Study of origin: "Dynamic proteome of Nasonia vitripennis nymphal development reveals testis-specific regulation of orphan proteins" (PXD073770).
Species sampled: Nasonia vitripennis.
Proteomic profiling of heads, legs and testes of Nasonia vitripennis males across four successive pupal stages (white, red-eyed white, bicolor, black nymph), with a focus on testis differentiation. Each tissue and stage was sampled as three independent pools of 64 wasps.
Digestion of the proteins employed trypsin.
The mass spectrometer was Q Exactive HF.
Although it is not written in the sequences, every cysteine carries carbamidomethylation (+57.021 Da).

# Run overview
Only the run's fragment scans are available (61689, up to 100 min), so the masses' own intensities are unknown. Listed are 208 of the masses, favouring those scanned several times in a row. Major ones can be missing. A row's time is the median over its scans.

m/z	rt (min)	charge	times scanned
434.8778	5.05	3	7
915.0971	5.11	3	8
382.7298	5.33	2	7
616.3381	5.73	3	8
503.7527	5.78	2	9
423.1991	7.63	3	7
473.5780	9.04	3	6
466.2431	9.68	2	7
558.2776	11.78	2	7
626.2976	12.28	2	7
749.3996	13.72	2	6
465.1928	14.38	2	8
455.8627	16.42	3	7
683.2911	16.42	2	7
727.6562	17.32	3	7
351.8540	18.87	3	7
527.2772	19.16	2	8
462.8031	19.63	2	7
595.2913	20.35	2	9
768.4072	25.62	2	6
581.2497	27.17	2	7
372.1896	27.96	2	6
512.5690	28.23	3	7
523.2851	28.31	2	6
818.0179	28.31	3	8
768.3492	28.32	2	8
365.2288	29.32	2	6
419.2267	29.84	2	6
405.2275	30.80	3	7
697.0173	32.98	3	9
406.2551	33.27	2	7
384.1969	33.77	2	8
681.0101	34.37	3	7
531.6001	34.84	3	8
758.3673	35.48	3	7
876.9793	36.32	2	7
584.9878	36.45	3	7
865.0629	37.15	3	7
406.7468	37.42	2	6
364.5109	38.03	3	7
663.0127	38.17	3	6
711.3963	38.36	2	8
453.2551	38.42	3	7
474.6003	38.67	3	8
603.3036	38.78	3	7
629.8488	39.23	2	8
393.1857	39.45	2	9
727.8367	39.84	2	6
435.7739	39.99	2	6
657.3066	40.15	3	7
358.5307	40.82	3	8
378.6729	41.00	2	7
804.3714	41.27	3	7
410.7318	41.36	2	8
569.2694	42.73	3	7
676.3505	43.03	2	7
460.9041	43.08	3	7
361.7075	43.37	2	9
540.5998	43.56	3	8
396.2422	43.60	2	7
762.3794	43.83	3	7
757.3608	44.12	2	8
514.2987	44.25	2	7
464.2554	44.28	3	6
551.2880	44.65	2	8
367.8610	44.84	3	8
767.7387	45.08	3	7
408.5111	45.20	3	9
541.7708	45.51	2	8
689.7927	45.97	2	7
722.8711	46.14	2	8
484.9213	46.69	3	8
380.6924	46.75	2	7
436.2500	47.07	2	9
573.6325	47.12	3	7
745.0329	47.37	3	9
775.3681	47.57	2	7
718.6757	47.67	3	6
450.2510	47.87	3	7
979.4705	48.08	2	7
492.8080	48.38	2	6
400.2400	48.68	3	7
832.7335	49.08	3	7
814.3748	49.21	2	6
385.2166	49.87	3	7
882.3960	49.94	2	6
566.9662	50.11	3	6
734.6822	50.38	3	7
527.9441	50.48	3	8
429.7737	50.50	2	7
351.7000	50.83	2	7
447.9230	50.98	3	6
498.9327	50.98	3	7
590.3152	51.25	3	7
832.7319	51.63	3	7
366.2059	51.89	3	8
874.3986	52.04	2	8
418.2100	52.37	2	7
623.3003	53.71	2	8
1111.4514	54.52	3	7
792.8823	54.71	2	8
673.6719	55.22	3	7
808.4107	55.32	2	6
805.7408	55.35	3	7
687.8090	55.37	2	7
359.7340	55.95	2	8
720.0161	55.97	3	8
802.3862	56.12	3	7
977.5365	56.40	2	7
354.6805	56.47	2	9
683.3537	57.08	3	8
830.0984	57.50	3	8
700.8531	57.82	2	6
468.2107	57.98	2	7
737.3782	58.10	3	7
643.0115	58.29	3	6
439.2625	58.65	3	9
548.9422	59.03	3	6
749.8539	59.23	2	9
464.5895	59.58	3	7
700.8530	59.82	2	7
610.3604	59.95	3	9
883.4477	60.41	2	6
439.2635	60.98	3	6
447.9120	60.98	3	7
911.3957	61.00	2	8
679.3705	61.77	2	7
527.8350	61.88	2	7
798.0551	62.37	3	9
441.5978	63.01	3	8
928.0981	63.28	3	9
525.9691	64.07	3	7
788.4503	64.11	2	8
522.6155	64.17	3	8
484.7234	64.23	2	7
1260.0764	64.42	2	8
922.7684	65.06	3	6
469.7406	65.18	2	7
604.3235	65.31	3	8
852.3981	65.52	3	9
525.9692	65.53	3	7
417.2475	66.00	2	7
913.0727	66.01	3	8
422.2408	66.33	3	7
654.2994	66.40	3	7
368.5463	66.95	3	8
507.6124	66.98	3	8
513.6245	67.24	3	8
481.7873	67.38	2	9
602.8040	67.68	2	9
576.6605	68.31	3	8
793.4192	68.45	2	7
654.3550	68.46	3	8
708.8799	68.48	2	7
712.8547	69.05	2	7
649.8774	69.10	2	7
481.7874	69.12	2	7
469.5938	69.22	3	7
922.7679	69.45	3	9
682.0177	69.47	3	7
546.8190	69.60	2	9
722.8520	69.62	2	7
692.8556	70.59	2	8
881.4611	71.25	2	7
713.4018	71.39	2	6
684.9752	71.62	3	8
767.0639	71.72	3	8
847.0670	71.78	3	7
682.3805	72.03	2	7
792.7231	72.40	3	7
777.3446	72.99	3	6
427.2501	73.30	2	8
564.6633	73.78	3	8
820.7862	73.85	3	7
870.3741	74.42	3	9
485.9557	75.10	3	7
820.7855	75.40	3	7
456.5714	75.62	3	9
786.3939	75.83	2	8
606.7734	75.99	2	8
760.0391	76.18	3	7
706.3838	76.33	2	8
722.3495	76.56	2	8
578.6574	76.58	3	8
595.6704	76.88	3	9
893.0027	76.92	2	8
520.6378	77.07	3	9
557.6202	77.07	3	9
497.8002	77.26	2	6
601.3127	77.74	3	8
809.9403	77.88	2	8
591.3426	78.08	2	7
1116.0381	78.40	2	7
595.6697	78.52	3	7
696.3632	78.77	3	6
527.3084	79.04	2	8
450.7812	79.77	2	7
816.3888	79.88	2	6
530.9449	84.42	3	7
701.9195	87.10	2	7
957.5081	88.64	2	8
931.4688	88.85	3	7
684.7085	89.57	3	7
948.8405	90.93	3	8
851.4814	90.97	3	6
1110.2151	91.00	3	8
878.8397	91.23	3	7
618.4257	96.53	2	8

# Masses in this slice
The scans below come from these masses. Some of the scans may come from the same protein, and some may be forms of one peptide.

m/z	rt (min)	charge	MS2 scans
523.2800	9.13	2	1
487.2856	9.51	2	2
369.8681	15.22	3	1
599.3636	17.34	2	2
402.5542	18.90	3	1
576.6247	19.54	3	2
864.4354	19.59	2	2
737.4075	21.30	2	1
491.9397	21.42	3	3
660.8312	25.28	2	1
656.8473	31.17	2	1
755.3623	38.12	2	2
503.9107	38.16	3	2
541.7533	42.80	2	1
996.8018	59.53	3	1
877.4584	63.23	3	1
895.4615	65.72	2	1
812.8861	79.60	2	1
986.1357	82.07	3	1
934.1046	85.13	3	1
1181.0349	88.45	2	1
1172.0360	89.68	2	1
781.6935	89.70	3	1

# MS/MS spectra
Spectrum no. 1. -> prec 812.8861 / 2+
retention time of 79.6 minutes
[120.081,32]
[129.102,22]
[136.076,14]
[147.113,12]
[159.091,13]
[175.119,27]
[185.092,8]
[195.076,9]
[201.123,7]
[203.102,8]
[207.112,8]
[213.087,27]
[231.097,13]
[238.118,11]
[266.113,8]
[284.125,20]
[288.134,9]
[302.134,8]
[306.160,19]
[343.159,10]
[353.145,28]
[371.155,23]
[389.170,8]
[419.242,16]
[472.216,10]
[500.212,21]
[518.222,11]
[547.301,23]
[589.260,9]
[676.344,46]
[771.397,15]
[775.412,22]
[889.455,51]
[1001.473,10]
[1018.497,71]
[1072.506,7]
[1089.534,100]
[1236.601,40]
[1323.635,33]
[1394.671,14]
Best hit: ETASFAENVEQLMR
Match probability: 0.99
Peak annotations: 120.081 = immonium F, 175.119 = y(1), 203.102 = a(2), 213.087 = b(2)-H2O, 231.097 = b(2), 284.125 = b(3)-H2O, 302.134 = b(3), 306.160 = y(2), 343.159 = internal ENV, 371.155 = b(4)-H2O, 389.170 = b(4), 419.242 = y(3), 518.222 = b(5)-H2O, 547.301 = y(4), 589.260 = b(6)-H2O, 676.344 = y(5), 775.412 = y(6), 889.455 = y(7), 1001.473 = y(8)-NH3, 1018.497 = y(8), 1072.506 = y(9)-NH3, 1089.534 = y(9), 1236.601 = y(10), 1323.635 = y(11), 1394.671 = y(12)

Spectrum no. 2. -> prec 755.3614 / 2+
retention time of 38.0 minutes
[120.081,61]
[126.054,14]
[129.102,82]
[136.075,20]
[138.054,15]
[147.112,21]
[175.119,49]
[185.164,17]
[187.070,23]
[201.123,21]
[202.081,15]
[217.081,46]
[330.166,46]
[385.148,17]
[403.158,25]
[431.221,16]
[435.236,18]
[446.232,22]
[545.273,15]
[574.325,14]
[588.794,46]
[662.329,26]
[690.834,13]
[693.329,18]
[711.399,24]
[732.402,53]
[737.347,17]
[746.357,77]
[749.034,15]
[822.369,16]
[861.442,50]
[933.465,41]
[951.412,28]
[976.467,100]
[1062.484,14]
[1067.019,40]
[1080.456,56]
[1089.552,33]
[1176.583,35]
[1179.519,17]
Best hit: EGFSLDEGTKAAER
Match probability: 0.99
Peak annotations: 120.081 = immonium F, 175.119 = y(1), 187.070 = b(2), 201.123 = internal SL, 403.158 = b(4)-H2O, 431.221 = y(8)++, 446.232 = y(4), 545.273 = y(10)++, 574.325 = y(5), 588.794 = y(11)++, 662.329 = y(12)++, 690.834 = y(13)++, 732.402 = y(7), 746.357 = prec-H2O++, 861.442 = y(8), 976.467 = y(9), 1089.552 = y(10), 1176.583 = y(11)

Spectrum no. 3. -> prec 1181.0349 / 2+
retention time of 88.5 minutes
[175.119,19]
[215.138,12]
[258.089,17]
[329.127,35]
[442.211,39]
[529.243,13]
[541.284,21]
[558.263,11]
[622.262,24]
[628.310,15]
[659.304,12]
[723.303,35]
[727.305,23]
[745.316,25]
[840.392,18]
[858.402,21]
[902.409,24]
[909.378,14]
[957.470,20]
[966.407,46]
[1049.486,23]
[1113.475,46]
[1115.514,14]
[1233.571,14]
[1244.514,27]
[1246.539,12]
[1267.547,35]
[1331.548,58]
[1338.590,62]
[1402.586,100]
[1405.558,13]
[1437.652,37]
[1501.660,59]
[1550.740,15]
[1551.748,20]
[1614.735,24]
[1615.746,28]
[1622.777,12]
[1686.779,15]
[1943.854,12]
Best hit: LTDSPCALVASMFGWTGNM(ox)ER as its M+2 isotope
Match probability: 0.99
Peak annotations: 175.119 = y(1), 215.138 = b(2), 258.089 = internal PC, 329.127 = internal PCA, 442.211 = internal PCAL, 558.263 = y(5)-CH4SO, 622.262 = y(5), 659.304 = y(6)-CH4SO, 723.303 = y(6), 727.305 = b(7)-H2O, 745.316 = b(7), 840.392 = b(8)-H2O, 858.402 = b(8), 902.409 = y(8)-CH4SO, 909.378 = y(7), 957.470 = b(9), 966.407 = y(8), 1113.475 = y(9), 1244.514 = y(10), 1267.547 = y(11)-CH4SO, 1331.548 = y(11), 1338.590 = y(12)-CH4SO, 1402.586 = y(12), 1437.652 = y(13)-CH4SO, 1501.660 = y(13), 1550.740 = y(14)-CH4SO, 1551.748 = y(14)-CH4SO 13C, 1614.735 = y(14), 1615.746 = y(14) 13C

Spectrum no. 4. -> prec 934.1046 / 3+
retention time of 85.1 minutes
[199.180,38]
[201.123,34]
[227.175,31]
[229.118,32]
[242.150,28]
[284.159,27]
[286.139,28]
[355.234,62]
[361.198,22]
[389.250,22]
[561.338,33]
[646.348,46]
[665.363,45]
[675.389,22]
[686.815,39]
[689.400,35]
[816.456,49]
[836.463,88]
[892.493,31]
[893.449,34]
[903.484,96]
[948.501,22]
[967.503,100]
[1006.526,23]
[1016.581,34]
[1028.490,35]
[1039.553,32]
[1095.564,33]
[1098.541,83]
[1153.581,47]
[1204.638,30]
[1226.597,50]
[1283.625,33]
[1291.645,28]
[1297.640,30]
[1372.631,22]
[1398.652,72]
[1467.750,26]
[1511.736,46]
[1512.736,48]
Best hit: VEQDAEDKITQDMAQMMFQTATLR
Match probability: 0.90
Peak annotations: 201.123 = a(2), 229.118 = b(2), 389.250 = y(3), 561.338 = y(5), 686.815 = b(12)++, 689.400 = y(6), 836.463 = y(7), 967.503 = y(8), 1028.490 = b(9), 1098.541 = y(9), 1226.597 = y(10), 1297.640 = y(11), 1372.631 = b(12)

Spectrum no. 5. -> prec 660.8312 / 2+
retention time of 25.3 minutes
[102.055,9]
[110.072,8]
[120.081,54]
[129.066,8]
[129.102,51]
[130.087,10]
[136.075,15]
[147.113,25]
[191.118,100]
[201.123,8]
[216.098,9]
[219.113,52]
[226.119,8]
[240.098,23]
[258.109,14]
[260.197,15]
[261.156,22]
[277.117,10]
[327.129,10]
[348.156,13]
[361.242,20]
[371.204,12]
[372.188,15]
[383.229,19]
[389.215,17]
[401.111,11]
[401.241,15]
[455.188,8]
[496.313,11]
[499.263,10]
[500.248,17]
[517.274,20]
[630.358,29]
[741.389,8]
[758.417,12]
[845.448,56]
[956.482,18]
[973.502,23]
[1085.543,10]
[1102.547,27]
Best hit: AFEQSQLQQNK
Match probability: 0.99
Peak annotations: 102.055 = immonium E, 120.081 = immonium F, 129.102 = y(1)-H2O, 130.087 = y(1)-NH3, 147.113 = y(1), 191.118 = a(2), 216.098 = internal QS, 219.113 = b(2), 240.098 = internal EQ-H2O, 258.109 = internal EQ, 261.156 = y(2), 277.117 = internal FE, 348.156 = b(3), 371.204 = y(3)-H2O, 372.188 = y(3)-NH3, 389.215 = y(3), 499.263 = y(4)-H2O, 500.248 = y(4)-NH3, 517.274 = y(4), 630.358 = y(5), 741.389 = y(6)-NH3, 758.417 = y(6), 845.448 = y(7), 956.482 = y(8)-NH3, 973.502 = y(8), 1102.547 = y(9)

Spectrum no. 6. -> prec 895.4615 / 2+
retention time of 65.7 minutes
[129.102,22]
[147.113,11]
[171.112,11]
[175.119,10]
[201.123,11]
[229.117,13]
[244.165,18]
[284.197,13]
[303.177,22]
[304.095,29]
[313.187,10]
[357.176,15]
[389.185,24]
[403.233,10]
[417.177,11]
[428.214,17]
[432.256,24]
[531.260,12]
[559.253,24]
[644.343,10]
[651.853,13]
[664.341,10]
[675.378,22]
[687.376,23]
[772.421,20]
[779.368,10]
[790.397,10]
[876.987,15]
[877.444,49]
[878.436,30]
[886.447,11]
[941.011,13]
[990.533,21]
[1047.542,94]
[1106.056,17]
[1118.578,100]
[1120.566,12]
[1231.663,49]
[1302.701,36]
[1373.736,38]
Best hit: NLAEMGLAYDPNQILK
Match probability: 0.65
Peak annotations: 129.102 = y(1)-H2O, 147.113 = y(1), 428.214 = b(4), 531.260 = a(5), 559.253 = b(5), 886.447 = prec-H2O++, 1231.663 = y(11)

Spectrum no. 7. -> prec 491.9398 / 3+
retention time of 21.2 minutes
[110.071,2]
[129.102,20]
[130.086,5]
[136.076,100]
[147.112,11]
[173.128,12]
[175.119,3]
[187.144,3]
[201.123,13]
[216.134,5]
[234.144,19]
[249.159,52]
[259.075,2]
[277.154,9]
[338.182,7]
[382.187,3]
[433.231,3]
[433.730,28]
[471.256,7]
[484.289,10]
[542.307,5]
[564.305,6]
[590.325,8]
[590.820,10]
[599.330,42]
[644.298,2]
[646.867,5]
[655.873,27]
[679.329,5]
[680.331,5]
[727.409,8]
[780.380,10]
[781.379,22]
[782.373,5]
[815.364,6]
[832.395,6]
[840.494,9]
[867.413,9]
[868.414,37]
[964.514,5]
Best hit: YLNDKLKDHISK
Match probability: 0.99
Peak annotations: 110.071 = immonium H, 129.102 = y(1)-H2O, 130.086 = y(1)-NH3, 136.076 = immonium Y, 147.112 = y(1), 173.128 = internal IS-CO, 201.123 = internal IS, 216.134 = y(2)-H2O, 234.144 = y(2), 249.159 = a(2), 277.154 = b(2), 338.182 = internal HIS, 471.256 = internal LNDK, 484.289 = y(4), 542.307 = y(9)++, 590.325 = y(10)-H2O++, 590.820 = y(10)-NH3++, 599.330 = y(10)++, 646.867 = y(11)-H2O++, 655.873 = y(11)++, 727.409 = y(6), 840.494 = y(7)

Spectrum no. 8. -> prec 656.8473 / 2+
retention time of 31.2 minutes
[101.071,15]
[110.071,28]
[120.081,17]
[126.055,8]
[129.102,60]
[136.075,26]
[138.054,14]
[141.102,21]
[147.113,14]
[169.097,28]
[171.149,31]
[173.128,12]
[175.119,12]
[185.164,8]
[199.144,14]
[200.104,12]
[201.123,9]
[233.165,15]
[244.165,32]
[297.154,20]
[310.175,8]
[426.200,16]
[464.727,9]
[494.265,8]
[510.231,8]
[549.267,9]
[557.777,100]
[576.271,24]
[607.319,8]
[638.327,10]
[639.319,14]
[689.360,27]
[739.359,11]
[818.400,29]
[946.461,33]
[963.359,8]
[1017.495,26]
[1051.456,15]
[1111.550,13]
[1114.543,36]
Best hit: VVPAQEINASER
Match probability: 0.99
Peak annotations: 101.071 = immonium Q, 141.102 = internal PA-CO, 169.097 = internal PA, 171.149 = a(2), 175.119 = y(1), 199.144 = b(2), 200.104 = internal AQ, 297.154 = internal PAQ, 426.200 = internal PAQE, 464.727 = y(8)-H2O++, 549.267 = y(10)-NH3++, 557.777 = y(10)++, 576.271 = y(5), 607.319 = y(11)++, 689.360 = y(6), 818.400 = y(7), 946.461 = y(8), 1017.495 = y(9), 1114.543 = y(10)

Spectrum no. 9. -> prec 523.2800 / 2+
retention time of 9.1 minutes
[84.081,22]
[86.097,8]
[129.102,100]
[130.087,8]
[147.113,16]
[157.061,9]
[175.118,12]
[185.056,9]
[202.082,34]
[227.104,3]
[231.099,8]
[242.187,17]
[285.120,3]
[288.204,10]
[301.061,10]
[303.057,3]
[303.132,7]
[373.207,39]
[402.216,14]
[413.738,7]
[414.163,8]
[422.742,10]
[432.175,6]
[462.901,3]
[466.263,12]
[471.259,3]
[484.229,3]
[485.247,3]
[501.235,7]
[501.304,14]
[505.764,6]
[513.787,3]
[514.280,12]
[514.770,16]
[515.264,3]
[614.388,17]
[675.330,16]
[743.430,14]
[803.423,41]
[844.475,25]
Best hit: SNTEIKPEK
Match probability: 0.99
Peak annotations: 84.081 = immonium K-NH3, 86.097 = immonium L/I, 129.102 = y(1)-H2O, 130.087 = y(1)-NH3, 147.113 = y(1), 185.056 = b(2)-NH3, 202.082 = b(2), 227.104 = internal PE, 231.099 = internal TE, 242.187 = internal IK, 285.120 = b(3)-H2O, 303.132 = b(3), 373.207 = y(3), 413.738 = y(7)-H2O++, 414.163 = b(4)-H2O, 422.742 = y(7)++, 432.175 = b(4), 501.304 = y(4), 514.280 = prec-H2O++, 514.770 = prec-NH3++, 614.388 = y(5), 743.430 = y(6), 844.475 = y(7)

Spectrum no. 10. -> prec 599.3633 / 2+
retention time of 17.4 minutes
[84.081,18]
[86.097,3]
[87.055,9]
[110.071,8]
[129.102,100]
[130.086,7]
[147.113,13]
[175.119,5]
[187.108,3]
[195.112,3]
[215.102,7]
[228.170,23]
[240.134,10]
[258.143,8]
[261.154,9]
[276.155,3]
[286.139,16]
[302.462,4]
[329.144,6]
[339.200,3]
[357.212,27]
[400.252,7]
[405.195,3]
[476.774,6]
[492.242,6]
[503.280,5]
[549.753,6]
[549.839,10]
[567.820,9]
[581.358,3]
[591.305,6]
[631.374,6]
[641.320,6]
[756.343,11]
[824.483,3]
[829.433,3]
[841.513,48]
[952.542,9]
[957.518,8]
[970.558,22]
Best hit: VKEPIKIENK
Match probability: 0.99
Peak annotations: 84.081 = immonium K-NH3, 86.097 = immonium L/I, 87.055 = immonium N, 129.102 = y(1)-H2O, 130.086 = y(1)-NH3, 147.113 = y(1), 228.170 = b(2), 240.134 = internal KE-H2O, 258.143 = internal KE, 261.154 = y(2), 339.200 = b(3)-H2O, 357.212 = b(3), 476.774 = y(8)-H2O++, 503.280 = y(4), 631.374 = y(5), 824.483 = y(7)-NH3, 841.513 = y(7), 952.542 = y(8)-H2O, 970.558 = y(8)

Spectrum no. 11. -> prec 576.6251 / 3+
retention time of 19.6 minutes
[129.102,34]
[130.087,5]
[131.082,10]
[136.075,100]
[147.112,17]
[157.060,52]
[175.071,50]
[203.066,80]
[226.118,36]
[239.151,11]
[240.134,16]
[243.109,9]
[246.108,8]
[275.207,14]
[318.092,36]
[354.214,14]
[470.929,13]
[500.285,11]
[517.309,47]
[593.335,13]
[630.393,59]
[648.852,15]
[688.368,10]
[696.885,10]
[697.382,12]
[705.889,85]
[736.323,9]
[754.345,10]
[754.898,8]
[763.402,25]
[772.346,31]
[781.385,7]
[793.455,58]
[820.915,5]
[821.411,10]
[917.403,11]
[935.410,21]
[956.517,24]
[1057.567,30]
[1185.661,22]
Best hit: SDDPQKTYYLNQKK
Match probability: 0.99
Peak annotations: 129.102 = y(1)-H2O, 130.087 = y(1)-NH3, 136.075 = immonium Y, 147.112 = y(1), 175.071 = a(2), 203.066 = b(2), 226.118 = internal PQ, 243.109 = internal NQ, 275.207 = y(2), 318.092 = b(3), 354.214 = internal PQK, 470.929 = y(11)+++, 500.285 = y(4)-NH3, 517.309 = y(4), 593.335 = y(9)++, 630.393 = y(5), 648.852 = y(10)-NH3++, 696.885 = y(11)-H2O++, 697.382 = y(11)-NH3++, 705.889 = y(11)++, 763.402 = y(12)++, 772.346 = b(7), 781.385 = internal PQKTYY, 793.455 = y(6), 820.915 = y(13)++, 821.411 = y(13)++ 13C, 917.403 = b(8)-H2O, 935.410 = b(8), 956.517 = y(7), 1057.567 = y(8), 1185.661 = y(9)

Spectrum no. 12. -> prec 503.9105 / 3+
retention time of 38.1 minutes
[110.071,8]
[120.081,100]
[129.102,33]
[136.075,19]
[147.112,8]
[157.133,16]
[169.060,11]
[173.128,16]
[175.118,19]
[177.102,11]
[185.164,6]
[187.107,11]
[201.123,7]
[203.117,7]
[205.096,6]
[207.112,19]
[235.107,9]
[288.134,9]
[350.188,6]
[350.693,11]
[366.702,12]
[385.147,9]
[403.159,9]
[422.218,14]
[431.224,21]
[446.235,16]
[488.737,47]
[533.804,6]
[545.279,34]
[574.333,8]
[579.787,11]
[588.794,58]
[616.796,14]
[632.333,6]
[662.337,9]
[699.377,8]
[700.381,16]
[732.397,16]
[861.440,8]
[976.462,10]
The same neutral mass as scan 2, at another charge and at about the same time. The peaks in common include that scan's y(4), y(5), y(7), y(8), y(8)++, y(9), y(10)++ and y(11)++.
Best hit: EGFSLDEGTKAAER
Match probability: 0.99
Peak annotations: 120.081 = immonium F, 169.060 = b(2)-H2O, 173.128 = internal SL-CO, 175.118 = y(1), 177.102 = internal GF-CO, 201.123 = internal SL, 205.096 = internal GF, 207.112 = internal FS-CO, 235.107 = internal FS, 366.702 = y(7)++, 403.159 = b(4)-H2O, 422.218 = y(8)-H2O++, 431.224 = y(8)++, 446.235 = y(4), 488.737 = y(9)++, 545.279 = y(10)++, 574.333 = y(5), 579.787 = y(11)-H2O++, 588.794 = y(11)++, 732.397 = y(7), 861.440 = y(8), 976.462 = y(9)

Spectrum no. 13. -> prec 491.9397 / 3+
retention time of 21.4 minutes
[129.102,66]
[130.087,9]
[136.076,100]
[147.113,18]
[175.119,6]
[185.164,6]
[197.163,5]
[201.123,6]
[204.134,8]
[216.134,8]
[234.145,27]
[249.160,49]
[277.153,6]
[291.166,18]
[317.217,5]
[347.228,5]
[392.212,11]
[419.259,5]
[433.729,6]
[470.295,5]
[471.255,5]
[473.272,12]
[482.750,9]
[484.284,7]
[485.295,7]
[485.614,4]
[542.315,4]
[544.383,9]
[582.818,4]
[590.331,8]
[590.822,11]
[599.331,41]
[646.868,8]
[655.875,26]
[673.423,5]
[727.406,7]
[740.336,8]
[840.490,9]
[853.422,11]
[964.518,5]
Same precursor as scan 7 and at about the same time. Shared peaks include that scan's y(1), y(2), y(4), y(6), y(7), y(9)++, y(10)++ and y(11)++.
Best hit: YLNDKLKDHISK
Match probability: 0.99
Peak annotations: 129.102 = y(1)-H2O, 130.087 = y(1)-NH3, 136.076 = immonium Y, 147.113 = y(1), 201.123 = internal IS, 216.134 = y(2)-H2O, 234.145 = y(2), 249.160 = a(2), 277.153 = b(2), 347.228 = y(3), 471.255 = internal LNDK, 484.284 = y(4), 542.315 = y(9)++, 590.331 = y(10)-H2O++, 590.822 = y(10)-NH3++, 599.331 = y(10)++, 646.868 = y(11)-H2O++, 655.875 = y(11)++, 727.406 = y(6), 840.490 = y(7)
Probably mixed in: KLVEQNSEVKLGK, charge 3, m/z 491.29; its peaks: 204.134 = y(2), 317.217 = y(3), 470.295 = b(4), 544.383 = y(5), 673.423 = y(6)

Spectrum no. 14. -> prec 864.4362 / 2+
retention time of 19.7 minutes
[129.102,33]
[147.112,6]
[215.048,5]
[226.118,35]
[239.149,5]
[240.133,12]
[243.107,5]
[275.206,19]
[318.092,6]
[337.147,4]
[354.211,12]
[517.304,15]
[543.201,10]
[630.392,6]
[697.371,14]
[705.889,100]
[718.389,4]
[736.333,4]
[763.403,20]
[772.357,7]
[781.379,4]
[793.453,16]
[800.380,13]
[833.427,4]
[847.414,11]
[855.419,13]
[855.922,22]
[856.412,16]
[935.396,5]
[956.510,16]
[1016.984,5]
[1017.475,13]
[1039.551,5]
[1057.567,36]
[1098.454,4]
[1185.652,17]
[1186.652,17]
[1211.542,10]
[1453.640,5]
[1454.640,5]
The same neutral mass as scan 11, in a different charge state and at about the same time. The peaks in common include scan 11's y(4), y(5), y(6), y(7), y(8), y(9), y(11)++ and y(12)++.
Best hit: SDDPQKTYYLNQKK
Match probability: 0.99
Peak annotations: 129.102 = y(1)-H2O, 147.112 = y(1), 226.118 = internal PQ, 243.107 = internal NQ, 275.206 = y(2), 318.092 = b(3), 354.211 = internal PQK, 517.304 = y(4), 543.201 = b(5), 630.392 = y(5), 697.371 = y(11)-NH3++, 705.889 = y(11)++, 763.403 = y(12)++, 772.357 = b(7), 781.379 = internal PQKTYY, 793.453 = y(6), 855.419 = prec-H2O++, 855.922 = prec-NH3++, 935.396 = b(8), 956.510 = y(7), 1039.551 = y(8)-H2O, 1057.567 = y(8), 1098.454 = b(9), 1185.652 = y(9), 1186.652 = y(9) 13C, 1211.542 = b(10), 1453.640 = b(12), 1454.640 = b(12) 13C

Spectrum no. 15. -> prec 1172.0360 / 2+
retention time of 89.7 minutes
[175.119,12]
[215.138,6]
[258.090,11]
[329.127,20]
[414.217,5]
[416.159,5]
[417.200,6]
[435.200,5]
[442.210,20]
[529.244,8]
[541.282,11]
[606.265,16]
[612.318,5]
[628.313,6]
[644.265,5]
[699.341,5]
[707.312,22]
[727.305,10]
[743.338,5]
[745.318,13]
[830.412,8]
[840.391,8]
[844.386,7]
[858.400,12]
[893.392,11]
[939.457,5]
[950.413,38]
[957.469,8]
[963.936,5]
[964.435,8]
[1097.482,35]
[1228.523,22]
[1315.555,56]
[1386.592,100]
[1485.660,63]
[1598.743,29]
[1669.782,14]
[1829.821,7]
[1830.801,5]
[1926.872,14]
Best hit: LTDSPCALVASMFGWTGNMER
Match probability: 0.99
Peak annotations: 175.119 = y(1), 215.138 = b(2), 258.090 = internal PC, 329.127 = internal PCA, 416.159 = internal SPCA, 417.200 = b(4), 435.200 = y(3), 442.210 = internal PCAL, 541.282 = internal PCALV, 606.265 = y(5), 612.318 = internal PCALVA, 707.312 = y(6), 727.305 = b(7)-H2O, 743.338 = y(13)++, 745.318 = b(7), 830.412 = a(8), 840.391 = b(8)-H2O, 858.400 = b(8), 893.392 = y(7), 939.457 = b(9)-H2O, 950.413 = y(8), 957.469 = b(9), 963.936 = y(17)++, 964.435 = y(17)++ 13C, 1097.482 = y(9), 1228.523 = y(10), 1315.555 = y(11), 1386.592 = y(12), 1485.660 = y(13), 1598.743 = y(14), 1669.782 = y(15), 1829.821 = y(16), 1926.872 = y(17)

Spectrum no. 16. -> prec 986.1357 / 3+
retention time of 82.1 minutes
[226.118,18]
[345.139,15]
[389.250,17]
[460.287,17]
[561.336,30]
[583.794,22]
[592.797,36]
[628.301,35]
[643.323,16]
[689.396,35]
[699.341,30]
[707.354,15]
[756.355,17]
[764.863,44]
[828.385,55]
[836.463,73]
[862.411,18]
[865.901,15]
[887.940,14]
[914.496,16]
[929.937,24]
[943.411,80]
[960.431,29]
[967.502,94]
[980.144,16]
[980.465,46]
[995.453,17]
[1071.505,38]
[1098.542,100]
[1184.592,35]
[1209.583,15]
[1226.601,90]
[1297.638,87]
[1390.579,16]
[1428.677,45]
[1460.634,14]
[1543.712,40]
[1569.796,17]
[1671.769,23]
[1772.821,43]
Against scan 4, the neutral mass is about 156.09 Da heavier. Shared peaks include scan 4's y(3), y(5), y(6), y(7), y(8), y(9), y(10) and y(11). Moved by the same mass, divided by the ion's charge: that scan's b(9) to 1184.592 (b(10) here), b(12)++ to 764.863 (b(13)++ here).
Best hit: RVEQDAEDKITQDMAQMMFQTATLR
Match probability: 0.99
Peak annotations: 345.139 = internal TQD, 389.250 = y(3), 460.287 = y(4), 561.336 = y(5), 583.794 = b(10)-H2O++, 592.797 = b(10)++, 628.301 = b(5), 643.323 = b(11)++, 689.396 = y(6), 699.341 = b(6), 707.354 = b(12)++, 756.355 = b(13)-NH3++, 764.863 = b(13)++, 828.385 = b(7), 836.463 = y(7), 865.901 = b(15)++, 929.937 = b(16)++, 943.411 = b(8), 967.502 = y(8), 980.465 = prec-NH3+++, 995.453 = b(17)++, 1071.505 = b(9), 1098.542 = y(9), 1184.592 = b(10), 1209.583 = y(10)-NH3, 1226.601 = y(10), 1297.638 = y(11), 1428.677 = y(12), 1543.712 = y(13), 1671.769 = y(14), 1772.821 = y(15)

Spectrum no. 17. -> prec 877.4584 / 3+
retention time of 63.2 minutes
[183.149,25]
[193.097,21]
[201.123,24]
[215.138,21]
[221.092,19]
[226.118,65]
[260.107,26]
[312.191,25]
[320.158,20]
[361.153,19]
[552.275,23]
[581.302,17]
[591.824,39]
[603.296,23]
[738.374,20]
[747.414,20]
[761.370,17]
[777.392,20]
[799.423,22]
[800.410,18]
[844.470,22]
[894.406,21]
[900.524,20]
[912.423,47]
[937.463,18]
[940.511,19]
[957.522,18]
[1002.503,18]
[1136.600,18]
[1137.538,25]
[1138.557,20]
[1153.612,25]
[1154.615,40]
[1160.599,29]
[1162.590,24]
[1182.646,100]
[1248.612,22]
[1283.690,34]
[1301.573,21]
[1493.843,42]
Best hit: MQTPPQTQPQPITPQIQNDIQVK
Match probability: 0.90
Peak annotations: 260.107 = b(2), 312.191 = internal PIT, 361.153 = b(3), 552.275 = internal PPQTQ, 581.302 = internal PQIQN, 591.824 = y(10)++, 747.414 = y(13)++, 894.406 = b(8)-H2O, 912.423 = b(8), 940.511 = y(8)-NH3, 957.522 = y(8), 1137.538 = b(10), 1182.646 = y(10), 1283.690 = y(11), 1493.843 = y(13)

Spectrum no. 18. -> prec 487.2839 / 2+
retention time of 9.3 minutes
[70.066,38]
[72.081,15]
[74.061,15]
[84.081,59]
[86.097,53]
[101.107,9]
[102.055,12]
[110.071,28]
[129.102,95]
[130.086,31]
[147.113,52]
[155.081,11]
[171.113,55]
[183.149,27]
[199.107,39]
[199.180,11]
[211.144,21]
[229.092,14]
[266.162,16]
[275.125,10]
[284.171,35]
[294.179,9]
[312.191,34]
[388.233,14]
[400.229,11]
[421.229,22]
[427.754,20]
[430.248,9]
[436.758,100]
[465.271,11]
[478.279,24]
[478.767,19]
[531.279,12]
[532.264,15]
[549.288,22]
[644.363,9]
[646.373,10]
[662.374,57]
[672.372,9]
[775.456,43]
Best hit: TPLIQHHK
Match probability: 0.99
Peak annotations: 70.066 = immonium P, 74.061 = a(1), 84.081 = immonium K-NH3, 86.097 = immonium L/I, 101.107 = immonium K, 110.071 = immonium H, 129.102 = y(1)-H2O, 130.086 = y(1)-NH3, 147.113 = y(1), 171.113 = a(2), 183.149 = internal PL-CO, 199.107 = b(2), 211.144 = internal PL, 266.162 = y(2)-H2O, 275.125 = internal HH, 284.171 = y(2), 294.179 = b(3)-H2O, 312.191 = b(3), 388.233 = y(6)++, 421.229 = y(3), 436.758 = y(7)++, 478.279 = prec-H2O++, 478.767 = prec-NH3++, 531.279 = y(4)-H2O, 532.264 = y(4)-NH3, 549.288 = y(4), 662.374 = y(5), 775.456 = y(6)

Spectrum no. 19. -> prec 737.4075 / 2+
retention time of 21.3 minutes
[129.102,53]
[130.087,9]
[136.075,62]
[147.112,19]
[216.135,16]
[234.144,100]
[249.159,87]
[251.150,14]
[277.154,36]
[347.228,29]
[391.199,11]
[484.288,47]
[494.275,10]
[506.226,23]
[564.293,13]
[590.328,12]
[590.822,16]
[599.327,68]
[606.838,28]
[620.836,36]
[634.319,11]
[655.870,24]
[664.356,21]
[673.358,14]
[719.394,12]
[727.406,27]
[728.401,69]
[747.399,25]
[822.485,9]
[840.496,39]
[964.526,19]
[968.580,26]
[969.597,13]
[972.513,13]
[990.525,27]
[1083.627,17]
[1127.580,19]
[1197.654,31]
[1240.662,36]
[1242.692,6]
The same neutral mass as scan 7, in a different charge state and at about the same time. Recurring here: scan 7's b(2), y(1), y(2), y(4), y(6), y(7) and y(11)++.
Best hit: YLNDKLKDHISK
Match probability: 0.99
Peak annotations: 129.102 = y(1)-H2O, 130.087 = y(1)-NH3, 136.075 = immonium Y, 147.112 = y(1), 216.135 = y(2)-H2O, 234.144 = y(2), 249.159 = a(2), 251.150 = internal HI, 277.154 = b(2), 347.228 = y(3), 391.199 = b(3), 484.288 = y(4), 494.275 = internal LKDH, 506.226 = b(4), 564.293 = b(9)++, 590.328 = y(10)-H2O++, 590.822 = y(10)-NH3++, 620.836 = b(10)++, 634.319 = b(5), 655.870 = y(11)++, 664.356 = b(11)++, 727.406 = y(6), 728.401 = prec-H2O++, 747.399 = b(6), 822.485 = y(7)-H2O, 840.496 = y(7), 968.580 = y(8), 972.513 = b(8)-H2O, 990.525 = b(8), 1083.627 = y(9), 1127.580 = b(9), 1197.654 = y(10), 1240.662 = b(10)

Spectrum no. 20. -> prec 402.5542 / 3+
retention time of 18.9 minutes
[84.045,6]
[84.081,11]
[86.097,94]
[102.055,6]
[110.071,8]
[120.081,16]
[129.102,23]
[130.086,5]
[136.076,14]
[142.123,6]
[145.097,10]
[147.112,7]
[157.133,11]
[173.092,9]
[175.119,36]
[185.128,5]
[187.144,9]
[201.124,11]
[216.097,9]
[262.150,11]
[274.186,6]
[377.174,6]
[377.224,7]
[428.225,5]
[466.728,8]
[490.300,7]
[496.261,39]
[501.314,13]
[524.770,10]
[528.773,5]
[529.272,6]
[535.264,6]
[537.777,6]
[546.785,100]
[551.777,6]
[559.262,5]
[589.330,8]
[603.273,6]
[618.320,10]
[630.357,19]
Best hit: ITTREDITTR
Match probability: 0.90
Peak annotations: 84.045 = immonium E-H2O, 86.097 = immonium L/I, 102.055 = immonium E, 175.119 = y(1), 187.144 = a(2), 490.300 = y(4), 496.261 = y(8)++, 537.777 = y(9)-H2O++, 546.785 = y(9)++

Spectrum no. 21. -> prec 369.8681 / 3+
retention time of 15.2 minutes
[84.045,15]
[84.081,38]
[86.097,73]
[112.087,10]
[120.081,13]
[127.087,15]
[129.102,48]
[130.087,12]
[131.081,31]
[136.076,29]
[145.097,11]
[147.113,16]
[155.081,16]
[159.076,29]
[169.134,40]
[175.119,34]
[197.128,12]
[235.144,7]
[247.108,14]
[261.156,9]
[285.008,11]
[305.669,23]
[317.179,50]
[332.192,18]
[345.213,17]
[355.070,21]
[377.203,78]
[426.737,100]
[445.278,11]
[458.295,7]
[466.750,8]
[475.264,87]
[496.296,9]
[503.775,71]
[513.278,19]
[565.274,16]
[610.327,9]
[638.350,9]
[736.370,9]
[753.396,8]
Best hit: TGPVGTTYRR
Match probability: 0.99
Peak annotations: 112.087 = immonium R-NH3, 127.087 = internal GP-CO, 131.081 = a(2), 136.076 = immonium Y, 155.081 = internal GP, 159.076 = b(2), 169.134 = internal PV-CO, 175.119 = y(1), 197.128 = internal PV, 317.179 = y(8)+++, 377.203 = y(6)++, 426.737 = y(7)++, 466.750 = y(8)-NH3++, 475.264 = y(8)++, 503.775 = y(9)++, 736.370 = y(6)-NH3, 753.396 = y(6)

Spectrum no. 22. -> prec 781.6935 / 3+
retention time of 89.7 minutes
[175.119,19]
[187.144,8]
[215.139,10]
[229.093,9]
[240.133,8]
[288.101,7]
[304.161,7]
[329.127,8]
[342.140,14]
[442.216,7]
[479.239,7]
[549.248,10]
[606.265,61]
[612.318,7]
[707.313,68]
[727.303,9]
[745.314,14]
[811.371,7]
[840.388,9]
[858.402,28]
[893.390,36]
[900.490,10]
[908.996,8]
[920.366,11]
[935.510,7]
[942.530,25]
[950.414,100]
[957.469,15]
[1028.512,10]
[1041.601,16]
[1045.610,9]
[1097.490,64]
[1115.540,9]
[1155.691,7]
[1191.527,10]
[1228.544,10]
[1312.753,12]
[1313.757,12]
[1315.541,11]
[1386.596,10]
Same neutral mass as scan 15, at another charge and at about the same time. The peaks in common include that scan's y(1), y(5), y(6), y(7), y(8), y(9), y(11) and y(12).
Best hit: LTDSPCALVASMFGWTGNMER
Match probability: 0.99
Peak annotations: 175.119 = y(1), 187.144 = a(2), 215.139 = b(2), 304.161 = y(2), 329.127 = internal PCA, 549.248 = y(4), 606.265 = y(5), 612.318 = internal PCALVA, 707.313 = y(6), 727.303 = b(7)-H2O, 745.314 = b(7), 840.388 = b(8)-H2O, 858.402 = b(8), 893.390 = y(7), 950.414 = y(8), 957.469 = b(9), 1028.512 = b(10), 1097.490 = y(9), 1115.540 = b(11), 1315.541 = y(11), 1386.596 = y(12)

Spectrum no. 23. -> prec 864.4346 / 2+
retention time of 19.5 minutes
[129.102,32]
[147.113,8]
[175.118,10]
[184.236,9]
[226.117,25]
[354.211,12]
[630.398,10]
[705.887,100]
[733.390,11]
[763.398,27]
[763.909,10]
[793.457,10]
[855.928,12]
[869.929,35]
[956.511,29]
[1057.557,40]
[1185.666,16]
The same neutral mass as scan 11, in a different charge state and at about the same time. The peaks in common include scan 11's y(1), y(5), y(6), y(7), y(8), y(9), y(11)++ and y(12)++.
Best hit: SDDPQKTYYLNQKK
Match probability: 0.99
Peak annotations: 129.102 = y(1)-H2O, 147.113 = y(1), 226.117 = internal PQ, 354.211 = internal PQK, 630.398 = y(5), 705.887 = y(11)++, 763.398 = y(12)++, 793.457 = y(6), 855.928 = prec-NH3++, 956.511 = y(7), 1057.557 = y(8), 1185.666 = y(9)

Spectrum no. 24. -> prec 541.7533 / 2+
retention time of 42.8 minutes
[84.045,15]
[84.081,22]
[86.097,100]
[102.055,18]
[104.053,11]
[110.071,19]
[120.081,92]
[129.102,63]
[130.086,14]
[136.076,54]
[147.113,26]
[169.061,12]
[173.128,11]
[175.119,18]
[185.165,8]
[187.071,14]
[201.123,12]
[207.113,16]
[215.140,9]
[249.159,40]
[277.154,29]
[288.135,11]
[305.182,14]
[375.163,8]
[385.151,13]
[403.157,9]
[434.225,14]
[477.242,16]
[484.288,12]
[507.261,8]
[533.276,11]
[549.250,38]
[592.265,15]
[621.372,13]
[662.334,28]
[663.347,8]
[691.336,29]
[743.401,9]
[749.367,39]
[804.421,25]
Relative to scan 2, the neutral mass is about 427.22 Da lighter. The peaks in common include scan 2's b(2). Shifted by that mass: that scan's y(5) to 147.113 (y(1) here), y(7) to 305.182 (y(3) here), y(8) to 434.225 (y(4) here), y(9) to 549.250 (y(5) here), y(10) to 662.334 (y(6) here).
Best hit: EGFSLDEGTK
Match probability: 0.99
Peak annotations: 84.045 = immonium E-H2O, 84.081 = immonium K-NH3, 86.097 = immonium L/I, 102.055 = a(1), 120.081 = immonium F, 129.102 = y(1)-H2O, 130.086 = y(1)-NH3, 147.113 = y(1), 169.061 = b(2)-H2O, 173.128 = internal SL-CO, 187.071 = b(2), 201.123 = internal SL, 305.182 = y(3), 403.157 = b(4)-H2O, 434.225 = y(4), 549.250 = y(5), 662.334 = y(6), 749.367 = y(7)

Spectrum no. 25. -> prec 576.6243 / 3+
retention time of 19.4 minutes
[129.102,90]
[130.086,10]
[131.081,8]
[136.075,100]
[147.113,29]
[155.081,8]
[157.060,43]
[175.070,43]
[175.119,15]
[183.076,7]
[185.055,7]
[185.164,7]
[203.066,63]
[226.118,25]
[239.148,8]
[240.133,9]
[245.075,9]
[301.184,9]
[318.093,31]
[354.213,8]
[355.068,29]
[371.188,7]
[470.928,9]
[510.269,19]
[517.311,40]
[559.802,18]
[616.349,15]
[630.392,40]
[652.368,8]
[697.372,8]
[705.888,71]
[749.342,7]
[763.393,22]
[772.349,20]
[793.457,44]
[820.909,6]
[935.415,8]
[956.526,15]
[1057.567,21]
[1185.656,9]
The same precursor as scan 11 and at about the same time. Recurring here: scan 11's y(6), y(7), y(8), y(9), y(11)++, y(11)+++, y(12)++ and y(13)++.
Best hit: SDDPQKTYYLNQKK
Match probability: 0.99
Peak annotations: 129.102 = y(1)-H2O, 130.086 = y(1)-NH3, 136.075 = immonium Y, 147.113 = y(1), 175.070 = a(2), 185.055 = b(2)-H2O, 203.066 = b(2), 226.118 = internal PQ, 318.093 = b(3), 354.213 = internal PQK, 470.928 = y(11)+++, 517.311 = y(4), 630.392 = y(5), 697.372 = y(11)-NH3++, 705.888 = y(11)++, 763.393 = y(12)++, 772.349 = b(7), 793.457 = y(6), 820.909 = y(13)++, 935.415 = b(8), 956.526 = y(7), 1057.567 = y(8), 1185.656 = y(9)

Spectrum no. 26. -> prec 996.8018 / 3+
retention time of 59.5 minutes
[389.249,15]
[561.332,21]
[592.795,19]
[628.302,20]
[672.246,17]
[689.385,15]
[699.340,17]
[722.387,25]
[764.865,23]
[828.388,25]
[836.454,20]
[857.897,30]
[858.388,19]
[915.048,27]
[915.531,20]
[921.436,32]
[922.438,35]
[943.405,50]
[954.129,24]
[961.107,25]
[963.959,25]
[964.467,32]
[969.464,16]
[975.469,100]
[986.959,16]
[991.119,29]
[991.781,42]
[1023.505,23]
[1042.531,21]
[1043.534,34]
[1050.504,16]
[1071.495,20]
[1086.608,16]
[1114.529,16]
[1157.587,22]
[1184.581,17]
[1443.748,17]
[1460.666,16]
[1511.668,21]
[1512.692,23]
Best hit: RVEQDAEDKITQDM(ox)AQM(ox)MFQTATLR
Match probability: 0.50
Next best: RVEQDAEDKITQDM(ox)AQMM(ox)FQTATLR 0.40; RVEQDAEDKITQDMAQM(ox)M(ox)FQTATLR 0.05
Peak annotations (best match): 389.249 = y(3), 561.332 = y(5), 592.795 = b(10)++, 628.302 = b(5), 689.385 = y(6), 699.340 = b(6), 764.865 = b(13)++, 828.388 = b(7), 836.454 = y(7), 943.405 = b(8), 991.119 = prec-NH3+++, 1023.505 = y(17)++, 1071.495 = b(9), 1114.529 = y(9), 1184.581 = b(10), 1460.666 = y(12), 1511.668 = b(13)-NH3

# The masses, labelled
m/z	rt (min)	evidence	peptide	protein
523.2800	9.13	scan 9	SNTEIKPEK	Drebrin-like protein (A0A7M7G634)
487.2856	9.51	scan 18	TPLIQHHK	Drebrin-like protein (A0A7M7G634)
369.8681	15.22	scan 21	TGPVGTTYRR	Drebrin-like protein (A0A7M7G634)
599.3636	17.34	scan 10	VKEPIKIENK	Drebrin-like protein (A0A7M7G634)
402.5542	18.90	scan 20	ITTREDITTR	Drebrin-like protein (A0A7M7G634)
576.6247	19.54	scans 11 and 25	SDDPQKTYYLNQKK	Heat shock protein 83 (A0A7M7G1R4)
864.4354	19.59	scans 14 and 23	SDDPQKTYYLNQKK	Heat shock protein 83 (A0A7M7G1R4)
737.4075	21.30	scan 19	YLNDKLKDHISK	Heat shock protein 83 (A0A7M7G1R4)
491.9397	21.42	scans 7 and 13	YLNDKLKDHISK	Heat shock protein 83 (A0A7M7G1R4)
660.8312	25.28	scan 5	AFEQSQLQQNK	Drebrin-like protein (A0A7M7G634)
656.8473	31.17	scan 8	VVPAQEINASER	Drebrin-like protein (A0A7M7G634)
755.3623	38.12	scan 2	EGFSLDEGTKAAER	Heat shock protein 83 (A0A7M7G1R4)
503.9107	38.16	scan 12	EGFSLDEGTKAAER	Heat shock protein 83 (A0A7M7G1R4)
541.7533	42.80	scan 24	EGFSLDEGTK	Heat shock protein 83 (A0A7M7G1R4)
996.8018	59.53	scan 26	RVEQDAEDKITQDM(ox)AQM(ox)MFQTATLR (site uncertain)	Heat shock protein 83 (A0A7M7G1R4)
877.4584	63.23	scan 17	MQTPPQTQPQPITPQIQNDIQVK	Drebrin-like protein (A0A7M7G634)
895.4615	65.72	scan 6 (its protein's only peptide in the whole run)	NLAEMGLAYDPNQILK (uncertain)	Nucleolar protein 16 (A0A7M7QC85), if the peptide is right (rests on one peptide)
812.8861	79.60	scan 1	ETASFAENVEQLMR	Heat shock protein 83 (A0A7M7G1R4)
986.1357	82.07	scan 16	RVEQDAEDKITQDMAQMMFQTATLR	Heat shock protein 83 (A0A7M7G1R4)
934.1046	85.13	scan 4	VEQDAEDKITQDMAQMMFQTATLR	Heat shock protein 83 (A0A7M7G1R4)
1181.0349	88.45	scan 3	LTDSPCALVASMFGWTGNM(ox)ER as its M+2 isotope	Heat shock protein 83 (A0A7M7G1R4)
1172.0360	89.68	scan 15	LTDSPCALVASMFGWTGNMER	Heat shock protein 83 (A0A7M7G1R4)
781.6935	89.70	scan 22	LTDSPCALVASMFGWTGNMER	Heat shock protein 83 (A0A7M7G1R4)

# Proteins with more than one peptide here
- Scans 1, 2, 3, 4, 7, 11, 12, 13, 14, 15, 16, 19, 22, 23, 24, 25 and 26: 8 peptides of Heat shock protein 83 (100114164, A0A7M7G1R4). These scans cover residues 596-609, 623-634, 641-661, 671-684, 701-725 and 732-745 of its 790 residues.
- Scans 5, 8, 9, 10, 17, 18, 20 and 21: 8 peptides of Drebrin-like protein (100121121, A0A7M7G634). These scans cover residues 153-174, 222-231, 304-311, 321-350 and 405-427 of its 542 residues.